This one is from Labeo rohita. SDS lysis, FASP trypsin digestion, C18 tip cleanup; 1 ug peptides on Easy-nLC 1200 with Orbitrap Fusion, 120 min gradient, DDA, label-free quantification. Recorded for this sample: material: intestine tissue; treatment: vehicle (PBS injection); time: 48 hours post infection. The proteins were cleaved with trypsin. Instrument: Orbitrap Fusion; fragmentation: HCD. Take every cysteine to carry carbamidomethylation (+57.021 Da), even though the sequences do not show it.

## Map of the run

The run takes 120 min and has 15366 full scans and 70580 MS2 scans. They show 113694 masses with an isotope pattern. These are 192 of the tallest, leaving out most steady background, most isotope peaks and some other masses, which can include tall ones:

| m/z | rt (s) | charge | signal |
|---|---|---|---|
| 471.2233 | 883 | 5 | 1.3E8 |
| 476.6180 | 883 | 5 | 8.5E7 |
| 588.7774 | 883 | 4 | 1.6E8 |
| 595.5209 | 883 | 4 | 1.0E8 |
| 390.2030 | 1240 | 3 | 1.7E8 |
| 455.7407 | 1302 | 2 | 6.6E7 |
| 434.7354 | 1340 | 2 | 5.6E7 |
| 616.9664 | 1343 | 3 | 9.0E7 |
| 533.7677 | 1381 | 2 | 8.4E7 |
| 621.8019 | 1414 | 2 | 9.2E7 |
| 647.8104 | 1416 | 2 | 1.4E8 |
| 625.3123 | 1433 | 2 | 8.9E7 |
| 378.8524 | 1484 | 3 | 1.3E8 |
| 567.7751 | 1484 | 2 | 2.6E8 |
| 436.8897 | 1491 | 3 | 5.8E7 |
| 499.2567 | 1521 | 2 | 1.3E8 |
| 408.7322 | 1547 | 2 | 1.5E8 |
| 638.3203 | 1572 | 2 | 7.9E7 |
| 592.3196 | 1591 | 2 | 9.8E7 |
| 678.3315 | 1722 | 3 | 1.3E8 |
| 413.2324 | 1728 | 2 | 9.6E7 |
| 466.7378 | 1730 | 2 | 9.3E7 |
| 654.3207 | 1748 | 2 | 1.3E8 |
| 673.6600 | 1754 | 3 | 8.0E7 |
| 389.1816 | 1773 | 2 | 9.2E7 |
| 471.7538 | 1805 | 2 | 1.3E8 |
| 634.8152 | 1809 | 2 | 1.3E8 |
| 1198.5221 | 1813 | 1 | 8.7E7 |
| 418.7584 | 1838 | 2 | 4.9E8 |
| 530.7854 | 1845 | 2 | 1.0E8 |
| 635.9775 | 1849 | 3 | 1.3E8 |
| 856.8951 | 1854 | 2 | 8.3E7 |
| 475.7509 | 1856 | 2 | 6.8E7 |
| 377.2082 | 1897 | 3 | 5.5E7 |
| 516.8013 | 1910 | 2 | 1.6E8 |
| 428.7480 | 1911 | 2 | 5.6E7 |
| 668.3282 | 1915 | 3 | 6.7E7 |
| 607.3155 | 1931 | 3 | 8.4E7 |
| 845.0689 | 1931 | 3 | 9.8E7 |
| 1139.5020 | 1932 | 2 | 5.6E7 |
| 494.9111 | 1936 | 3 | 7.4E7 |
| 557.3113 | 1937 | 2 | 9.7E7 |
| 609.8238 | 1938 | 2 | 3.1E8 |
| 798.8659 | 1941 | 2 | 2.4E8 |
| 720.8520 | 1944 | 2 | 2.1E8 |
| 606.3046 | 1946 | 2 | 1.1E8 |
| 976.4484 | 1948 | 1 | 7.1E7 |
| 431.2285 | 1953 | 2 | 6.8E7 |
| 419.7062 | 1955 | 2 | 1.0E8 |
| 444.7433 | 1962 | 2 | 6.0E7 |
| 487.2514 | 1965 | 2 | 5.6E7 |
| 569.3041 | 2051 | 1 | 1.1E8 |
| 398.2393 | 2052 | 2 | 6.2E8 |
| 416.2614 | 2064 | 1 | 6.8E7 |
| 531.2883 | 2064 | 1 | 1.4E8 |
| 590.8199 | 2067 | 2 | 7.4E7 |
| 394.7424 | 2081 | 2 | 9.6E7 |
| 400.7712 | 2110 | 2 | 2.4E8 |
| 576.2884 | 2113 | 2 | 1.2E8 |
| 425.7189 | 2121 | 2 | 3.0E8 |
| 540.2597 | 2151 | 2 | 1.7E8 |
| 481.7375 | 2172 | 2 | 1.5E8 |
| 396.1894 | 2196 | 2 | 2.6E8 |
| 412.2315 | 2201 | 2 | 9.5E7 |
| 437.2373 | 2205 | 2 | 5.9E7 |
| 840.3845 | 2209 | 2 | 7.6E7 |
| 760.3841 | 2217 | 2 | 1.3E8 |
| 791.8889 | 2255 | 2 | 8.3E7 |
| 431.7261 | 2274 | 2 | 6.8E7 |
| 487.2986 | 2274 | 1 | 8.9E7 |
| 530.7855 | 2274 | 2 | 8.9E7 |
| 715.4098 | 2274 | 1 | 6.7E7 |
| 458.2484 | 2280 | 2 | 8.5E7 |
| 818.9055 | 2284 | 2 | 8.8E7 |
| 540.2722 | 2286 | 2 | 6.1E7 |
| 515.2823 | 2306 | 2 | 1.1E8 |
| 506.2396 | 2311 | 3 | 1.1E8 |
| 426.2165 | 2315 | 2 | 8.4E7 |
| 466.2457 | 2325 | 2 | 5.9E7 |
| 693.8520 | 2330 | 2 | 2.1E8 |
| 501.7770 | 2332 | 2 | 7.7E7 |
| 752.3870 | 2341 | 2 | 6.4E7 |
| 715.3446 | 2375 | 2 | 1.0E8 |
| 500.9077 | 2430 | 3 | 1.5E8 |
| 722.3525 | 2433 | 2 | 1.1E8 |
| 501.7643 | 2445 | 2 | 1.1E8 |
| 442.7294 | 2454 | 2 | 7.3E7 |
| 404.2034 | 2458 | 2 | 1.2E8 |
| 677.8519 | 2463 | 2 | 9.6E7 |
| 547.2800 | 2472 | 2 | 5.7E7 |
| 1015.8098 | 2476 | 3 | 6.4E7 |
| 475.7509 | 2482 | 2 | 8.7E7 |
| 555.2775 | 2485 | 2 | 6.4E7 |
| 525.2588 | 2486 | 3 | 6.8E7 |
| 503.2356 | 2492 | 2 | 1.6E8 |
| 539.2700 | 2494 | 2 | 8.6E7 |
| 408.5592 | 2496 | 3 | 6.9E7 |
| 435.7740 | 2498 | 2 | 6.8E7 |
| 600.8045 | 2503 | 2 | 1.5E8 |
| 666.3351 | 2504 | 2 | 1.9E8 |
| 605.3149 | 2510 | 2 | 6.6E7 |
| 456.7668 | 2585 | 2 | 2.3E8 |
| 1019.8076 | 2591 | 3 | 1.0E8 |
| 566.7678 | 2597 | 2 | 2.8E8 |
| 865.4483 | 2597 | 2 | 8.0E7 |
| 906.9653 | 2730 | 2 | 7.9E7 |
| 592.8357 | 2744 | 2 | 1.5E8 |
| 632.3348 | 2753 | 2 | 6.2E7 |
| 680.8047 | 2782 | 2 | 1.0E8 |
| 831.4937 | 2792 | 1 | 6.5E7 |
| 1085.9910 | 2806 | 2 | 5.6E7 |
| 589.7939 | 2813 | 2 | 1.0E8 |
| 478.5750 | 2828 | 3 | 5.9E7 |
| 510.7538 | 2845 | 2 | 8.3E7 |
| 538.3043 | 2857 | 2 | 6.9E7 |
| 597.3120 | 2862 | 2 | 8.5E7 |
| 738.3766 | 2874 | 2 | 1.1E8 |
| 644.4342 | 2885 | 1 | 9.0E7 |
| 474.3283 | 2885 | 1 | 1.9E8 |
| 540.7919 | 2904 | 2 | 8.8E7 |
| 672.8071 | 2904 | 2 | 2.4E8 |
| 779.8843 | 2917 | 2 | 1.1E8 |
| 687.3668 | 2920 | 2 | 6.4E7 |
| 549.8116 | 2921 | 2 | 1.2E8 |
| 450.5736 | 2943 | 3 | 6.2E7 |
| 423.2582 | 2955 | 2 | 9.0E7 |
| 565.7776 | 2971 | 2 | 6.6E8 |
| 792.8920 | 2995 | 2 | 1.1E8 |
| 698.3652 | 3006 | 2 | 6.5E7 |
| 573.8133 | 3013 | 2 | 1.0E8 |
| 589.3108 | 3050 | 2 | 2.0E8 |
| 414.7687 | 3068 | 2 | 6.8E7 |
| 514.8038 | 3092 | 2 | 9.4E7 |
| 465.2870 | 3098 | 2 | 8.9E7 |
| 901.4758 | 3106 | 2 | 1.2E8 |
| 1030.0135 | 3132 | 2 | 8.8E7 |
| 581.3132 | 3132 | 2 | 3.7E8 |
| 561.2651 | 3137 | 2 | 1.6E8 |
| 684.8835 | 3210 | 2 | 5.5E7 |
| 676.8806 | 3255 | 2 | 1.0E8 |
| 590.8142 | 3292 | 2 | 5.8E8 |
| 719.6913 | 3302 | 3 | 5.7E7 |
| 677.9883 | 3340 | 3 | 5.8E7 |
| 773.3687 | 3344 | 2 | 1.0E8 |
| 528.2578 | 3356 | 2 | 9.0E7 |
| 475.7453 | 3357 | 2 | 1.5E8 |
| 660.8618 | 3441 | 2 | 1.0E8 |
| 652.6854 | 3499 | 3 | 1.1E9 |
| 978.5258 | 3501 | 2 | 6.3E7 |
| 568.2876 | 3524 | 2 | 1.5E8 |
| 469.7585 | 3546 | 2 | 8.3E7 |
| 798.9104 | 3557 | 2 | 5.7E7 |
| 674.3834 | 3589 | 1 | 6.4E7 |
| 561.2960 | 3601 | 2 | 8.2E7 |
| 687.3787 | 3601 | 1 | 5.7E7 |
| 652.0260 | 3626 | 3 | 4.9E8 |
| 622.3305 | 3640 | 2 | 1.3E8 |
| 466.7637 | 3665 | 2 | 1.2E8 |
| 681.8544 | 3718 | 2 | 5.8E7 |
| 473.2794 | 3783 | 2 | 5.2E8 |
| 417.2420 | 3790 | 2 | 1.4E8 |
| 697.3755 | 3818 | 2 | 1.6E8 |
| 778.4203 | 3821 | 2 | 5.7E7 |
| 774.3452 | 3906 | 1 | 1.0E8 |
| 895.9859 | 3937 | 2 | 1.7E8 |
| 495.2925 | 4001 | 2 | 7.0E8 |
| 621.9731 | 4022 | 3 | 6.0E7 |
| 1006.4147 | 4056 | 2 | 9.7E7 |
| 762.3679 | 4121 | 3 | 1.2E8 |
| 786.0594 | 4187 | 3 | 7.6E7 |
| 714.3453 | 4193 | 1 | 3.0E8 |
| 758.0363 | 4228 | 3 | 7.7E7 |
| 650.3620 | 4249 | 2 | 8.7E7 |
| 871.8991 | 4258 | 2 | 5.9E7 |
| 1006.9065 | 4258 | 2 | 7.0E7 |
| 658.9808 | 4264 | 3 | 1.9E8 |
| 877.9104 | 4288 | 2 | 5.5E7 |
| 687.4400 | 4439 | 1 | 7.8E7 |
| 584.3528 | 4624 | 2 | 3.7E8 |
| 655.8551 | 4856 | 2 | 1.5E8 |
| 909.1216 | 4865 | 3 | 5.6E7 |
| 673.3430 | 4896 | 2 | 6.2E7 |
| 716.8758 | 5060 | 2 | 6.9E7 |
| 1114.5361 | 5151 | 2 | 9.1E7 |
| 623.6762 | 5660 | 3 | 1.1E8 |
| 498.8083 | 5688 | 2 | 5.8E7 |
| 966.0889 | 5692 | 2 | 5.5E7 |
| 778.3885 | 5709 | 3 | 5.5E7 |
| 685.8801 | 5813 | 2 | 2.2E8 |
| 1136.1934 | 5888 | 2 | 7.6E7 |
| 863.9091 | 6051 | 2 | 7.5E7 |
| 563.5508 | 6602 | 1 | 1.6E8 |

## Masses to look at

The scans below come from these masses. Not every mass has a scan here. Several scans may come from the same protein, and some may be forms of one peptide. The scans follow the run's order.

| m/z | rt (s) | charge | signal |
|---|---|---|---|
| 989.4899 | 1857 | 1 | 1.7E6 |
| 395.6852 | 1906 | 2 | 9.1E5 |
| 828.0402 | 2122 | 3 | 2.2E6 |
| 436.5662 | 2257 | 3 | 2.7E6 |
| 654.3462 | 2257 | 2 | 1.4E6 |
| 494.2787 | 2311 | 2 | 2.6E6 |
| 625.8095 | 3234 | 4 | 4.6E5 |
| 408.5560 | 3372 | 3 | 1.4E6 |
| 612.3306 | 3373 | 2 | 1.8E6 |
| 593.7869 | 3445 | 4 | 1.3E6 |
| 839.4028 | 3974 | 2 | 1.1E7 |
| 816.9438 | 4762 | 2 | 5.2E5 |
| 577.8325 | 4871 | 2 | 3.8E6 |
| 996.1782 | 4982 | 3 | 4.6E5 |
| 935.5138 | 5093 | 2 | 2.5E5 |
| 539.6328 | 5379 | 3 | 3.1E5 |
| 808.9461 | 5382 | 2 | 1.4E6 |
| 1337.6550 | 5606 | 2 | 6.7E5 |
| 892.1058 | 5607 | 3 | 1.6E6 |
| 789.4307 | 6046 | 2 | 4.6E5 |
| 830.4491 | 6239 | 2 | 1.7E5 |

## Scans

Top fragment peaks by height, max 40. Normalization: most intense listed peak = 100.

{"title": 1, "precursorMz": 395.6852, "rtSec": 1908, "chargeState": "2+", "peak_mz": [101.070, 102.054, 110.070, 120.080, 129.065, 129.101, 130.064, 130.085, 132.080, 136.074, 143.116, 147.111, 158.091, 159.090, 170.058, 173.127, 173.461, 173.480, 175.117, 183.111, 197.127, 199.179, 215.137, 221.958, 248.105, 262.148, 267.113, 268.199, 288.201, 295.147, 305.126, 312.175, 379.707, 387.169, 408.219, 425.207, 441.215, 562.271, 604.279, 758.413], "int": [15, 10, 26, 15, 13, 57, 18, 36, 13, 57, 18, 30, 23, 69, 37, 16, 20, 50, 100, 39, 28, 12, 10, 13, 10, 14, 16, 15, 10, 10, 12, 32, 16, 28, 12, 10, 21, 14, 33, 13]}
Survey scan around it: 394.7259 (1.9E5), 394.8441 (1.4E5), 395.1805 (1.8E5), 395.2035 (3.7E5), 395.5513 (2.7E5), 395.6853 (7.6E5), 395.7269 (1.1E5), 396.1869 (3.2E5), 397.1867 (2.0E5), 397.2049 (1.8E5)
Candidates: unknown

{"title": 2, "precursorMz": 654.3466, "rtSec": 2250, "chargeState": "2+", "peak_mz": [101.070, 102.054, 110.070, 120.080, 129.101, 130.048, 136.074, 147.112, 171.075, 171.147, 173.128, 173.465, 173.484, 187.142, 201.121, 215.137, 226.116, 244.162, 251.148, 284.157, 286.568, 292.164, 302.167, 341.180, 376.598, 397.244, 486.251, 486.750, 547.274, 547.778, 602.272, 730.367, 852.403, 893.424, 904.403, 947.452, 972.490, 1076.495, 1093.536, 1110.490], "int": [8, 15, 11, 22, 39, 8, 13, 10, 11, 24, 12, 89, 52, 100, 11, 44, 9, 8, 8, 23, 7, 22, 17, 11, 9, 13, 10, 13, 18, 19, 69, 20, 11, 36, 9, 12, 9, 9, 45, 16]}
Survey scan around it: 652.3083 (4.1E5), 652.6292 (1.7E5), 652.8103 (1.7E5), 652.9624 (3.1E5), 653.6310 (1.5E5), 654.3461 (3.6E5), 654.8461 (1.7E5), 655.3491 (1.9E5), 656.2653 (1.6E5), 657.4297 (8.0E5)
Candidates:
1. TLSIYKPDKDQ - 99%
Protein: Asparagine synthetase [glutamine-hydrolyzing] (ROHU_030031, A0A498M0X4)
Fragment annotation: 602.272: y5, 730.367: y6, 893.424: y7, 1093.536: y9, 547.274: y9^2, 215.137: b2, 302.167: b3, 130.048: y1-NH3, 284.157: b3-H2O, 397.244: b4-H2O, 187.142: a2, 173.128: internal-LS-CO, 201.121: internal-LS, 292.164: internal-YK, 341.180: internal-KPD, 101.070: imm Q, 136.074: imm Y, 547.778: y9^2 M+1

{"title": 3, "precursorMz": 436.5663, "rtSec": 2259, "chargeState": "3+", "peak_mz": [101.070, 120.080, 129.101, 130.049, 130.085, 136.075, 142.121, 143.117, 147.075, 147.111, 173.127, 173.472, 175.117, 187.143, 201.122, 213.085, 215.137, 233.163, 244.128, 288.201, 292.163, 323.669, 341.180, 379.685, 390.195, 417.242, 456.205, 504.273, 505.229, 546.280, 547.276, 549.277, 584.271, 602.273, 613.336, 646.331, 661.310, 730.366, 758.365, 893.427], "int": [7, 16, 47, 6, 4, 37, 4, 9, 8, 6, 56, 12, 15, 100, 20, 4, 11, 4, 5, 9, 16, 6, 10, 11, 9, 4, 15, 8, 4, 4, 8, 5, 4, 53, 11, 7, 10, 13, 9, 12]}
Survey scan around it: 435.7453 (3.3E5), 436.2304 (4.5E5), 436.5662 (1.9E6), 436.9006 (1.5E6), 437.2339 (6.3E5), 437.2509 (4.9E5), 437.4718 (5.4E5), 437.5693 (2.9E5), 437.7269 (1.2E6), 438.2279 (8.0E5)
The same neutral mass as scan 2, in a different charge state and at about the same time. The peaks in common include that scan's b2, y5, y6, y7 and y9^2.
Candidates:
1. TLSIYKPDKDQ - 99%
Protein: Asparagine synthetase [glutamine-hydrolyzing] (ROHU_030031, A0A498M0X4)
Fragment annotation: 147.075: y1, 390.195: y3, 602.273: y5, 730.366: y6, 893.427: y7, 547.276: y9^2, 215.137: b2, 130.049: y1-NH3, 187.143: a2, 173.127: internal-LS-CO, 201.122: internal-LS, 213.085: internal-PD, 244.128: internal-DK, 292.163: internal-YK, 341.180: internal-KPD, 456.205: internal-PDKD, 101.070: imm Q, 136.075: imm Y

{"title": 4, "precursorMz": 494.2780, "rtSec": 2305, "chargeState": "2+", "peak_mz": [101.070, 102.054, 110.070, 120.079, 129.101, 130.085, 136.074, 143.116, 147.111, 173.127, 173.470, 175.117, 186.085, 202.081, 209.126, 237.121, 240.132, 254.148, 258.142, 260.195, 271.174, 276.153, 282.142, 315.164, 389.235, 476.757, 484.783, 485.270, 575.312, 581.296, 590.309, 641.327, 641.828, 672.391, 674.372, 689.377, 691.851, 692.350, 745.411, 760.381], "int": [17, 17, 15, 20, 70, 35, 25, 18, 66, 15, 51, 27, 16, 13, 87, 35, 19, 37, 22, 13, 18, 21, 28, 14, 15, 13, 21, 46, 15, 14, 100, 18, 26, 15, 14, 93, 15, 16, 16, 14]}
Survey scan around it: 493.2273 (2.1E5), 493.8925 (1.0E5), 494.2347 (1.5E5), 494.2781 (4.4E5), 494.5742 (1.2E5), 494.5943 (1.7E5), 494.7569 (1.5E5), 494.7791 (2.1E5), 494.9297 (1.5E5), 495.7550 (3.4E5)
Candidates:
1. KNEIQDIK - 65%
2. NAKARWNK - 5%
Another sequence also explains some of the peaks.
Protein: E3 ubiquitin-ligase TRIM39-like protein (ROHU_025991, A0A498MC45), if the peptide is right
Fragment annotation, taking the likeliest candidate: 147.111: y1, 260.195: y2, 745.411: y6, 485.270: b4, 129.101: y1-H2O, 130.085: y1-NH3, 101.070: imm Q, 102.054: imm E

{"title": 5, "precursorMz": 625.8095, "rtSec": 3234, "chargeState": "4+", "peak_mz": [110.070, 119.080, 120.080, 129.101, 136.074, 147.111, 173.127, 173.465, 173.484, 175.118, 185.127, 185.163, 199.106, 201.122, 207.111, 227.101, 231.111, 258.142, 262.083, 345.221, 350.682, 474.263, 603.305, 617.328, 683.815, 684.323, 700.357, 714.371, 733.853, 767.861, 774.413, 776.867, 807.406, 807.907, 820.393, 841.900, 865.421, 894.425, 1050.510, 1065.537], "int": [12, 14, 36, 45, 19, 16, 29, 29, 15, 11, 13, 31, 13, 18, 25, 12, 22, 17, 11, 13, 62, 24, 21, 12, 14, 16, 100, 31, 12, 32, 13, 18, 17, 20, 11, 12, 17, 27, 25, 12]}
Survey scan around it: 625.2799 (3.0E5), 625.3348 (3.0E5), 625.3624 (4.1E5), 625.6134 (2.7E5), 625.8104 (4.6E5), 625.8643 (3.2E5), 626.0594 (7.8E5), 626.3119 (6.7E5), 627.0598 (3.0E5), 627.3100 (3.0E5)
Candidates:
1. KVADYIGSEHHEVSFTPEEGIR - 90%
Protein: Asparagine synthetase [glutamine-hydrolyzing] (ROHU_030031, A0A498M0X4)
Fragment annotation: 175.118: y1, 345.221: y3, 474.263: y4, 603.305: y5, 700.357: y6, 350.682: y6^2, 683.815: b12^2, 776.867: b14^2, 199.106: b4-NH3^2, 767.861: b14-H2O^2, 227.101: internal-PE, 258.142: internal-IGS, 110.070: imm H, 120.080: imm F, 136.074: imm Y, 684.323: b12^2 M+1

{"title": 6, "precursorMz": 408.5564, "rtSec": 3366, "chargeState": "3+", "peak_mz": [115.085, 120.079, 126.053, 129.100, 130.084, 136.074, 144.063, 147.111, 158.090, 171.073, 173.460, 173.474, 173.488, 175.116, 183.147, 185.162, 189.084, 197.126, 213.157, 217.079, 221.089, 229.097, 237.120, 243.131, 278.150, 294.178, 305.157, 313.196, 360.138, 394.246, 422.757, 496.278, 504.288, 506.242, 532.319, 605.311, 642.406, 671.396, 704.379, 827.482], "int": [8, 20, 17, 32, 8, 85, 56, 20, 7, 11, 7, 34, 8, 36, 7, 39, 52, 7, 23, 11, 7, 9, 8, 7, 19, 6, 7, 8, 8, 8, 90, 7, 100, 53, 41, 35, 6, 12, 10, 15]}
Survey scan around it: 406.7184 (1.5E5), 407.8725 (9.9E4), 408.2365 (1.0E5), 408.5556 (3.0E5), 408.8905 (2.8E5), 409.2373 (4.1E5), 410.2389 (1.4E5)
Candidates:
1. DTYGVRPLFR - 99%
Protein: Asparagine synthetase [glutamine-hydrolyzing] (ROHU_030031, A0A498M0X4)
Fragment annotation: 175.116: y1, 532.319: y4, 394.246: y6^2, 422.757: y7^2, 504.288: y8^2, 217.079: b2, 158.090: y1-NH3, 305.157: y2-NH3, 671.396: y5-NH3, 827.482: y7-NH3, 189.084: a2, 221.089: internal-YG, 313.196: internal-GVR, 120.079: imm F, 136.074: imm Y

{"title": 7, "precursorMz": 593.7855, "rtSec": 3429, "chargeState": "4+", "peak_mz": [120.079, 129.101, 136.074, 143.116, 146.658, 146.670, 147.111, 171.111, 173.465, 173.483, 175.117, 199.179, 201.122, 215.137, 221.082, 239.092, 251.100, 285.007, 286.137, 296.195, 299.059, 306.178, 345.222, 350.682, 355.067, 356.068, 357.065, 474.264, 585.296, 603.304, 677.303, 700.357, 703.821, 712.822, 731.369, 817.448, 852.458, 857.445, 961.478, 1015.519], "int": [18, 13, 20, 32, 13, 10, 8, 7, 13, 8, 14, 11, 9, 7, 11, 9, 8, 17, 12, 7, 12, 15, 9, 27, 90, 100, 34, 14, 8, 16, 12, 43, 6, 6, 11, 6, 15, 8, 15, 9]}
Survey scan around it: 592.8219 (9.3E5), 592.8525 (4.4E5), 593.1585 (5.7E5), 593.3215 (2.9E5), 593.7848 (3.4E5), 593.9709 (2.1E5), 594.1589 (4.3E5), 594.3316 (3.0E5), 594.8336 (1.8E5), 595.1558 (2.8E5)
Compared with scan 5, this peptide measures about 128.10 Da lighter. Shared peaks include scan 5's y1, y3, y4, y5, y6 and y6^2. Shifted by that mass, divided by the ion's charge: scan 5's b14^2 to 712.822 (b13^2 here).
Candidates:
1. VADYIGSEHHEVSFTPEEGIR - 90%
Protein: Asparagine synthetase [glutamine-hydrolyzing] (ROHU_030031, A0A498M0X4)
Fragment annotation: 175.117: y1, 345.222: y3, 474.264: y4, 603.304: y5, 700.357: y6, 350.682: y6^2, 171.111: b2, 286.137: b3, 712.822: b13^2, 585.296: y5-H2O, 703.821: b13-H2O^2, 143.116: a2, 120.079: imm F, 136.074: imm Y

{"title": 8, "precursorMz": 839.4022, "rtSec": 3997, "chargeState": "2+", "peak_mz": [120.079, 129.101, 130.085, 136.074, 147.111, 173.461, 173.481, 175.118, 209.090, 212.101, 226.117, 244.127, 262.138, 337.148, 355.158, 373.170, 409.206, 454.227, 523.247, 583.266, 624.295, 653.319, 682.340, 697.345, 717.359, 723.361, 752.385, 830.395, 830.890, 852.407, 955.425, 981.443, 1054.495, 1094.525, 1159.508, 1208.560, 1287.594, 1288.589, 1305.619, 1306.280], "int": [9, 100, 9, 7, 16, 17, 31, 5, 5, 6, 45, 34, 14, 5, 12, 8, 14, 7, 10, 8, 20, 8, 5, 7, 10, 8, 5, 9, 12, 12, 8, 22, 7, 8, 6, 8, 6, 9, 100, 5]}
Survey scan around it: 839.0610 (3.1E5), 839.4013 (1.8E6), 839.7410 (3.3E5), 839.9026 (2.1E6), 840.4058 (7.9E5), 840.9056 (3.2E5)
Candidates:
1. (ac)-SDKPNLEEVTNFDK - 99%
Protein: Thymosin beta (H4Q32_008631, A0ABQ8MDH1)
Fragment annotation: 147.111: y1, 262.138: y2, 409.206: y3, 523.247: y4, 624.295: y5, 723.361: y6, 852.407: y7, 981.443: y8, 1094.525: y9, 1208.560: y10, 1305.619: y11, 653.319: y11^2, 717.359: y12^2, 373.170: b3, 697.345: b6, 955.425: b8, 1054.495: b9, 129.101: y1-H2O, 130.085: y1-NH3, 244.127: y2-H2O, 1288.589: y11-NH3, 355.158: b3-H2O, 830.395: parent-H2O^2, 212.101: internal-PN, 454.227: internal-PNLE, 583.266: internal-PNLEE, 120.079: imm F, 830.890: parent-H2O^2 M+1

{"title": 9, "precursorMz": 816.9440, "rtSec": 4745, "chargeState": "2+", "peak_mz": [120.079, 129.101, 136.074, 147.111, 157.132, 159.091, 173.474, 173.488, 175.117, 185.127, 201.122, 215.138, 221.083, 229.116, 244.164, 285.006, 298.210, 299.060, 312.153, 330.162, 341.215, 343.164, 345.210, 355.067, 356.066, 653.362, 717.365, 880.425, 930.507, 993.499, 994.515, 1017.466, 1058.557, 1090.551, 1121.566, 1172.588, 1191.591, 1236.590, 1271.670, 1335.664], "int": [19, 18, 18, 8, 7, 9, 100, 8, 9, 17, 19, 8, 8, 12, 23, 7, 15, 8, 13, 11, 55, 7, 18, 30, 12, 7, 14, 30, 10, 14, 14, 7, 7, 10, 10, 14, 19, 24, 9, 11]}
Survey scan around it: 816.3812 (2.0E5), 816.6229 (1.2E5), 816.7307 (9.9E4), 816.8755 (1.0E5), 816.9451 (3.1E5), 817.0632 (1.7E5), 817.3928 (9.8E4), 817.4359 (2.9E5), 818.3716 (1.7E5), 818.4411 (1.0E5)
Candidates:
1. LAIVDQLYGM(ox)QPLR - 99%
Protein: Asparagine synthetase [glutamine-hydrolyzing] (ROHU_030031, A0A498M0X4)
Fragment annotation: 175.117: y1, 717.365: y6, 880.425: y7, 993.499: y8, 1121.566: y9, 1236.590: y10, 1335.664: y11, 185.127: b2, 298.210: b3, 653.362: y6-CH4SO, 1172.588: y10-CH4SO, 157.132: a2, 136.074: imm Y
Apparently also in the isolation window: DLTLTCNALSSLPTK (2+), giving 147.111: y1, 229.116: b2, 330.162: b3, 345.210: y3, 1090.551: y10, 1191.591: y11

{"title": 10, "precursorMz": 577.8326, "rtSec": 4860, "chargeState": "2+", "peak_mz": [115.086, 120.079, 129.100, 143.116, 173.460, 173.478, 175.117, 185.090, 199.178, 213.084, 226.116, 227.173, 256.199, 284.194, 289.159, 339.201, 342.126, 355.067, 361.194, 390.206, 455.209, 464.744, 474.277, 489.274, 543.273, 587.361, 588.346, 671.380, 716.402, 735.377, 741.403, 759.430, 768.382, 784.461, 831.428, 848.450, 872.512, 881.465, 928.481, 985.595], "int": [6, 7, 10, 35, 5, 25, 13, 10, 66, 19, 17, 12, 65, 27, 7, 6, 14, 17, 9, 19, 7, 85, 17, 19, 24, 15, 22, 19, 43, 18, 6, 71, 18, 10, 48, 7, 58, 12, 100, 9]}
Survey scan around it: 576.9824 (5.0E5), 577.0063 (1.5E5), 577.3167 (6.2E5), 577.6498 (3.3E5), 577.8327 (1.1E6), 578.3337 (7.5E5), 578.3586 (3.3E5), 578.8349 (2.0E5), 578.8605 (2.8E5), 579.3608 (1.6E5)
Candidates:
1. LIPDEILWR - 99%
Protein: Asparagine synthetase [glutamine-hydrolyzing] (ROHU_030031, A0A498M0X4)
Fragment annotation: 175.117: y1, 361.194: y2, 474.277: y3, 587.361: y4, 716.402: y5, 831.428: y6, 928.481: y7, 464.744: y7^2, 227.173: b2, 199.178: a2, 185.090: internal-PD-CO, 213.084: internal-PD, 342.126: internal-PDE, 455.209: internal-IPDE
Apparently also in the isolation window: KDEGIPQILM(ox)VVTGGR (3+), giving 289.159: y3, 390.206: y4, 489.274: y5, 543.273: b5, 735.377: y7, 768.382: b7, 881.465: b8

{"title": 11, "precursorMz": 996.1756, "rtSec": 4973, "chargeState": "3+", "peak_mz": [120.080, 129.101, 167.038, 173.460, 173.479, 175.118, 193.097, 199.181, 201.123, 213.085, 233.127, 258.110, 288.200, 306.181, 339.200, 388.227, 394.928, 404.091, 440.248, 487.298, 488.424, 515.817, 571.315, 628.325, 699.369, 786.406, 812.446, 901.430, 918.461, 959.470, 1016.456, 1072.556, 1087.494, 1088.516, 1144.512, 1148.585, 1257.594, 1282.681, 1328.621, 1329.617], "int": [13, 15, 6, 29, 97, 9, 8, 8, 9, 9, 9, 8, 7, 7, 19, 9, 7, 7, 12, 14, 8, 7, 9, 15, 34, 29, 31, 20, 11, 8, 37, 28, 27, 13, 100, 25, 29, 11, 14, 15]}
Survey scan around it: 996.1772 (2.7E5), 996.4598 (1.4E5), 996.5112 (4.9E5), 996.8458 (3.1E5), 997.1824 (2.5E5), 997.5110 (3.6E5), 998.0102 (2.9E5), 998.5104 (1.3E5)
Candidates:
1. LAKEEQLPYPIQTFAIGADDSPDVAAAR - 99%
Protein: Asparagine synthetase [glutamine-hydrolyzing] (ROHU_030031, A0A498M0X4)
Fragment annotation: 175.118: y1, 388.227: y4, 487.298: y5, 786.406: y8, 901.430: y9, 1016.456: y10, 1087.494: y11, 1144.512: y12, 1257.594: y13, 1328.621: y14, 699.369: b6, 812.446: b7, 1072.556: b9, 1282.681: b11, 213.085: internal-PD, 339.200: internal-QLP, 440.248: internal-PIQT, 120.080: imm F, 1329.617: y14 M+1

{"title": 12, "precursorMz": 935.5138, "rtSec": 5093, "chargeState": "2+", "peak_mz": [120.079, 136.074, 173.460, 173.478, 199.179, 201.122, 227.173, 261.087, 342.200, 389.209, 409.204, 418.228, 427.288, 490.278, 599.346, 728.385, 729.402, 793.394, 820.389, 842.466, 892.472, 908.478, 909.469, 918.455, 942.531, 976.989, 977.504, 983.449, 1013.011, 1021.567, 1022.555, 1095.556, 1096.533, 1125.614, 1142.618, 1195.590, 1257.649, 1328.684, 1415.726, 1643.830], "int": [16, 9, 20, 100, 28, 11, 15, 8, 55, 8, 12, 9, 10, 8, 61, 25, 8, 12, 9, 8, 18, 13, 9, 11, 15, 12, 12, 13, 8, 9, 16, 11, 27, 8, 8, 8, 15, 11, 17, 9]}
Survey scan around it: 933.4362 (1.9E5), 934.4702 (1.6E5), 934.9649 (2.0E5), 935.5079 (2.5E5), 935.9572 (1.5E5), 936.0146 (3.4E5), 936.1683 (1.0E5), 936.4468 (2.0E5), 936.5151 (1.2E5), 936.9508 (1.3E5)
Candidates:
1. IIDISADSLTIEPLNQK - 99%
Protein: Unconventional myosin-VI-like isoform X1 (ROHU_026108, A0A498MBZ1)
Fragment annotation: 389.209: y3, 599.346: y5, 942.531: y8, 1257.649: y11, 1328.684: y12, 1415.726: y13, 1643.830: y15, 227.173: b2, 342.200: b3, 728.385: b7, 1142.618: b11, 1125.614: y10-NH3, 199.179: a2, 201.122: internal-IS

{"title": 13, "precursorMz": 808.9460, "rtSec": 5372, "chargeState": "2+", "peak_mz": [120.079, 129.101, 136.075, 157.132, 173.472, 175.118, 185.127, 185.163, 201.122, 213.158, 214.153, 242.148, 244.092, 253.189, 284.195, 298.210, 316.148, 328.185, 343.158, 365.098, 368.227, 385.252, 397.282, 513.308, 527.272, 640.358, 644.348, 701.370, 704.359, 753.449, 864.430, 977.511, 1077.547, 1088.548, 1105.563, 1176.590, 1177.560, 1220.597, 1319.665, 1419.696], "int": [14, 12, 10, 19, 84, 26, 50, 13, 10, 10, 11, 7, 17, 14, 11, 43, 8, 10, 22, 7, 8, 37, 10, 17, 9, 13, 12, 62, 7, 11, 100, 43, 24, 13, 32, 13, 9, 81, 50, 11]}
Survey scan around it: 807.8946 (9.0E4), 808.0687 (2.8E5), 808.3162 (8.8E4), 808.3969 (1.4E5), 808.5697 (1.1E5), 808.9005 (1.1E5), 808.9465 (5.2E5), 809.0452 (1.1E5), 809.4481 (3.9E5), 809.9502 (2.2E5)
Against scan 9, the neutral mass is about 16.00 Da lighter. The peaks in common include that scan's b2, b3 and y1. Shifted by that mass: scan 9's y6 to 701.370, y7 to 864.430, y8 to 977.511, y9 to 1105.563, y10 to 1220.597.
Candidates:
1. LAIVDQLYGMQPLR - 99%
Protein: Asparagine synthetase [glutamine-hydrolyzing] (ROHU_030031, A0A498M0X4)
Fragment annotation: 175.118: y1, 385.252: y3, 513.308: y4, 644.348: y5, 701.370: y6, 864.430: y7, 977.511: y8, 1105.563: y9, 1220.597: y10, 1319.665: y11, 185.127: b2, 298.210: b3, 640.358: b6, 753.449: b7, 368.227: y3-NH3, 1088.548: y9-NH3, 157.132: a2, 185.163: internal-IV-CO, 213.158: internal-IV, 214.153: internal-QL-CO, 242.148: internal-QL, 244.092: internal-DQ, 284.195: internal-AIV, 328.185: internal-IVD, 343.158: internal-VDQ, 136.075: imm Y

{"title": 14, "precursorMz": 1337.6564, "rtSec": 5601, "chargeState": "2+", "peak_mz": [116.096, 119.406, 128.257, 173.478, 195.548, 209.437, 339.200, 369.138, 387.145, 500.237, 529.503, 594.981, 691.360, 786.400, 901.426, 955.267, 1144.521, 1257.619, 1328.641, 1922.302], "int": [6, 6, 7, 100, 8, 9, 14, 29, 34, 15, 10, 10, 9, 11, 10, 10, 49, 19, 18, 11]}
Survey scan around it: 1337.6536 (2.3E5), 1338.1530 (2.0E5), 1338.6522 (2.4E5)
Against scan 11, this peptide measures about 312.21 Da lighter. Recurring here: that scan's y8, y9, y12, y13 and y14. Shifted by that mass: scan 11's b7 to 500.237 (b4 here).
Candidates:
1. EEQLPYPIQTFAIGADDSPDVAAAR - 90%
Protein: Asparagine synthetase [glutamine-hydrolyzing] (ROHU_030031, A0A498M0X4)
Fragment annotation: 786.400: y8, 901.426: y9, 1144.521: y12, 1257.619: y13, 1328.641: y14, 387.145: b3, 500.237: b4, 369.138: b3-H2O, 339.200: internal-QLP

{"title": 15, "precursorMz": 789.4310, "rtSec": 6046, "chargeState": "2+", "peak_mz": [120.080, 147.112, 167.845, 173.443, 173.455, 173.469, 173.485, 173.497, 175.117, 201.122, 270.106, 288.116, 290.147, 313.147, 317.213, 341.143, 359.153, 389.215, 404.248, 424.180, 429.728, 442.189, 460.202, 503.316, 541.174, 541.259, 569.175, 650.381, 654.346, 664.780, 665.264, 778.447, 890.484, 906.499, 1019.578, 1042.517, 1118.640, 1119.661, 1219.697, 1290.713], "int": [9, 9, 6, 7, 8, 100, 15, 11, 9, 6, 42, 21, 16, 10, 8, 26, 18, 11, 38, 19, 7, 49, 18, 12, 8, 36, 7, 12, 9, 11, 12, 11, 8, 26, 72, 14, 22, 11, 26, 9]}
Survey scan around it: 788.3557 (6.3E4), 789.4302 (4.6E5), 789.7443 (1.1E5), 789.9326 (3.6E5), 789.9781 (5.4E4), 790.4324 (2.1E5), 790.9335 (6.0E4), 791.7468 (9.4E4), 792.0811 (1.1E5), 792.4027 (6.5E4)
Candidates:
1. (ac)-SGTATVLQQFVSGLK - 99%
Protein: Serine/threonine-protein kinase TOR (ROHU_029411, A0A498LWP3)
Fragment annotation: 147.112: y1, 317.213: y3, 404.248: y4, 503.316: y5, 650.381: y6, 778.447: y7, 906.499: y8, 1019.578: y9, 1118.640: y10, 1219.697: y11, 1290.713: y12, 288.116: b3, 359.153: b4, 460.202: b5, 270.106: b3-H2O, 341.143: b4-H2O, 442.189: b5-H2O, 541.259: b6-H2O, 654.346: b7-H2O, 201.122: internal-TV, 120.080: imm F

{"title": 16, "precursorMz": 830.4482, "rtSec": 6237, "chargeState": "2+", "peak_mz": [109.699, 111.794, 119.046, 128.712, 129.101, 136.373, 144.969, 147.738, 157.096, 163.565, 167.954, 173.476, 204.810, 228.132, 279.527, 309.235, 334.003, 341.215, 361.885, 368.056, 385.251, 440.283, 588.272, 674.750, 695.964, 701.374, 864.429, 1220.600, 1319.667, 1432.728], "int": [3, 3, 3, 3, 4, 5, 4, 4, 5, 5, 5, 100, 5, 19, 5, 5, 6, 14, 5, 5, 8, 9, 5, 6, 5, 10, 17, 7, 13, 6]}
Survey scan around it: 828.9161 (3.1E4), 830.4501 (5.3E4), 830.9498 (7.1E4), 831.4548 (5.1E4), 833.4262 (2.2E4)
Against scan 13, the neutral mass is about 43.00 Da heavier. Shared peaks include scan 13's y3, y6, y7, y10 and y11. Shifted by that mass: scan 13's b2 to 228.132, b3 to 341.215.
Candidates:
1. (carb)-LAIVDQLYGMQPLR - 90%
Protein: Asparagine synthetase [glutamine-hydrolyzing] (ROHU_030031, A0A498M0X4)
Fragment annotation: 385.251: y3, 701.374: y6, 864.429: y7, 1220.600: y10, 1319.667: y11, 157.096: b1, 228.132: b2, 341.215: b3, 440.283: b4, 129.101: a1

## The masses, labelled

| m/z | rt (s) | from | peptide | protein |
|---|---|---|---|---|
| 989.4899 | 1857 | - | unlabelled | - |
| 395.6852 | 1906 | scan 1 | unlabelled | - |
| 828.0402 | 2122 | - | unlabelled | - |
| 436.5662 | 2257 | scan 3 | TLSIYKPDKDQ | Asparagine synthetase [glutamine-hydrolyzing] (A0A498M0X4) |
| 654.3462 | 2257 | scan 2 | TLSIYKPDKDQ | Asparagine synthetase [glutamine-hydrolyzing] (A0A498M0X4) |
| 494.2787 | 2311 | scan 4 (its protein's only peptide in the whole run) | KNEIQDIK (uncertain) | E3 ubiquitin-ligase TRIM39-like protein (A0A498MC45), if the peptide is right (rests on one peptide) |
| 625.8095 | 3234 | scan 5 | KVADYIGSEHHEVSFTPEEGIR | Asparagine synthetase [glutamine-hydrolyzing] (A0A498M0X4) |
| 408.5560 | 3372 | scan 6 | DTYGVRPLFR | Asparagine synthetase [glutamine-hydrolyzing] (A0A498M0X4) |
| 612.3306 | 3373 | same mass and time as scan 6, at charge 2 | DTYGVRPLFR | Asparagine synthetase [glutamine-hydrolyzing] (A0A498M0X4) |
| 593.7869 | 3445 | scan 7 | VADYIGSEHHEVSFTPEEGIR | Asparagine synthetase [glutamine-hydrolyzing] (A0A498M0X4) |
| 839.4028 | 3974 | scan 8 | (ac)-SDKPNLEEVTNFDK | Thymosin beta (A0ABQ8MDH1) |
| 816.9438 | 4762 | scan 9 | LAIVDQLYGM(ox)QPLR | Asparagine synthetase [glutamine-hydrolyzing] (A0A498M0X4) |
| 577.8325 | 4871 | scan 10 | LIPDEILWR | Asparagine synthetase [glutamine-hydrolyzing] (A0A498M0X4) |
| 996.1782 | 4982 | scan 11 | LAKEEQLPYPIQTFAIGADDSPDVAAAR | Asparagine synthetase [glutamine-hydrolyzing] (A0A498M0X4) |
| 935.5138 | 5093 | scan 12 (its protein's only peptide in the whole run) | IIDISADSLTIEPLNQK | Unconventional myosin-VI-like isoform X1 (A0A498MBZ1) (rests on one peptide) |
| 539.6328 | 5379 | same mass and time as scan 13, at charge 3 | LAIVDQLYGMQPLR | Asparagine synthetase [glutamine-hydrolyzing] (A0A498M0X4) |
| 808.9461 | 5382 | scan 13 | LAIVDQLYGMQPLR | Asparagine synthetase [glutamine-hydrolyzing] (A0A498M0X4) |
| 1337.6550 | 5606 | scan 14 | EEQLPYPIQTFAIGADDSPDVAAAR | Asparagine synthetase [glutamine-hydrolyzing] (A0A498M0X4) |
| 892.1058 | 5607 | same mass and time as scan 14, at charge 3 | EEQLPYPIQTFAIGADDSPDVAAAR | Asparagine synthetase [glutamine-hydrolyzing] (A0A498M0X4) |
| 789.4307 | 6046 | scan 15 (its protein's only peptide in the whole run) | (ac)-SGTATVLQQFVSGLK | Serine/threonine-protein kinase TOR (A0A498LWP3) (rests on one peptide) |
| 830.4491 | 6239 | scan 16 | (carb)-LAIVDQLYGMQPLR | Asparagine synthetase [glutamine-hydrolyzing] (A0A498M0X4) |

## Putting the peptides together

- Scans 2, 3, 5, 6, 7, 9, 10, 11, 13, 14 and 16: 8 peptides of Asparagine synthetase [glutamine-hydrolyzing] (ROHU_030031, A0A498M0X4). These scans cover residues 65-78, 153-162, 291-337, 472-480, 720-747 and 818-828 of its 828 residues.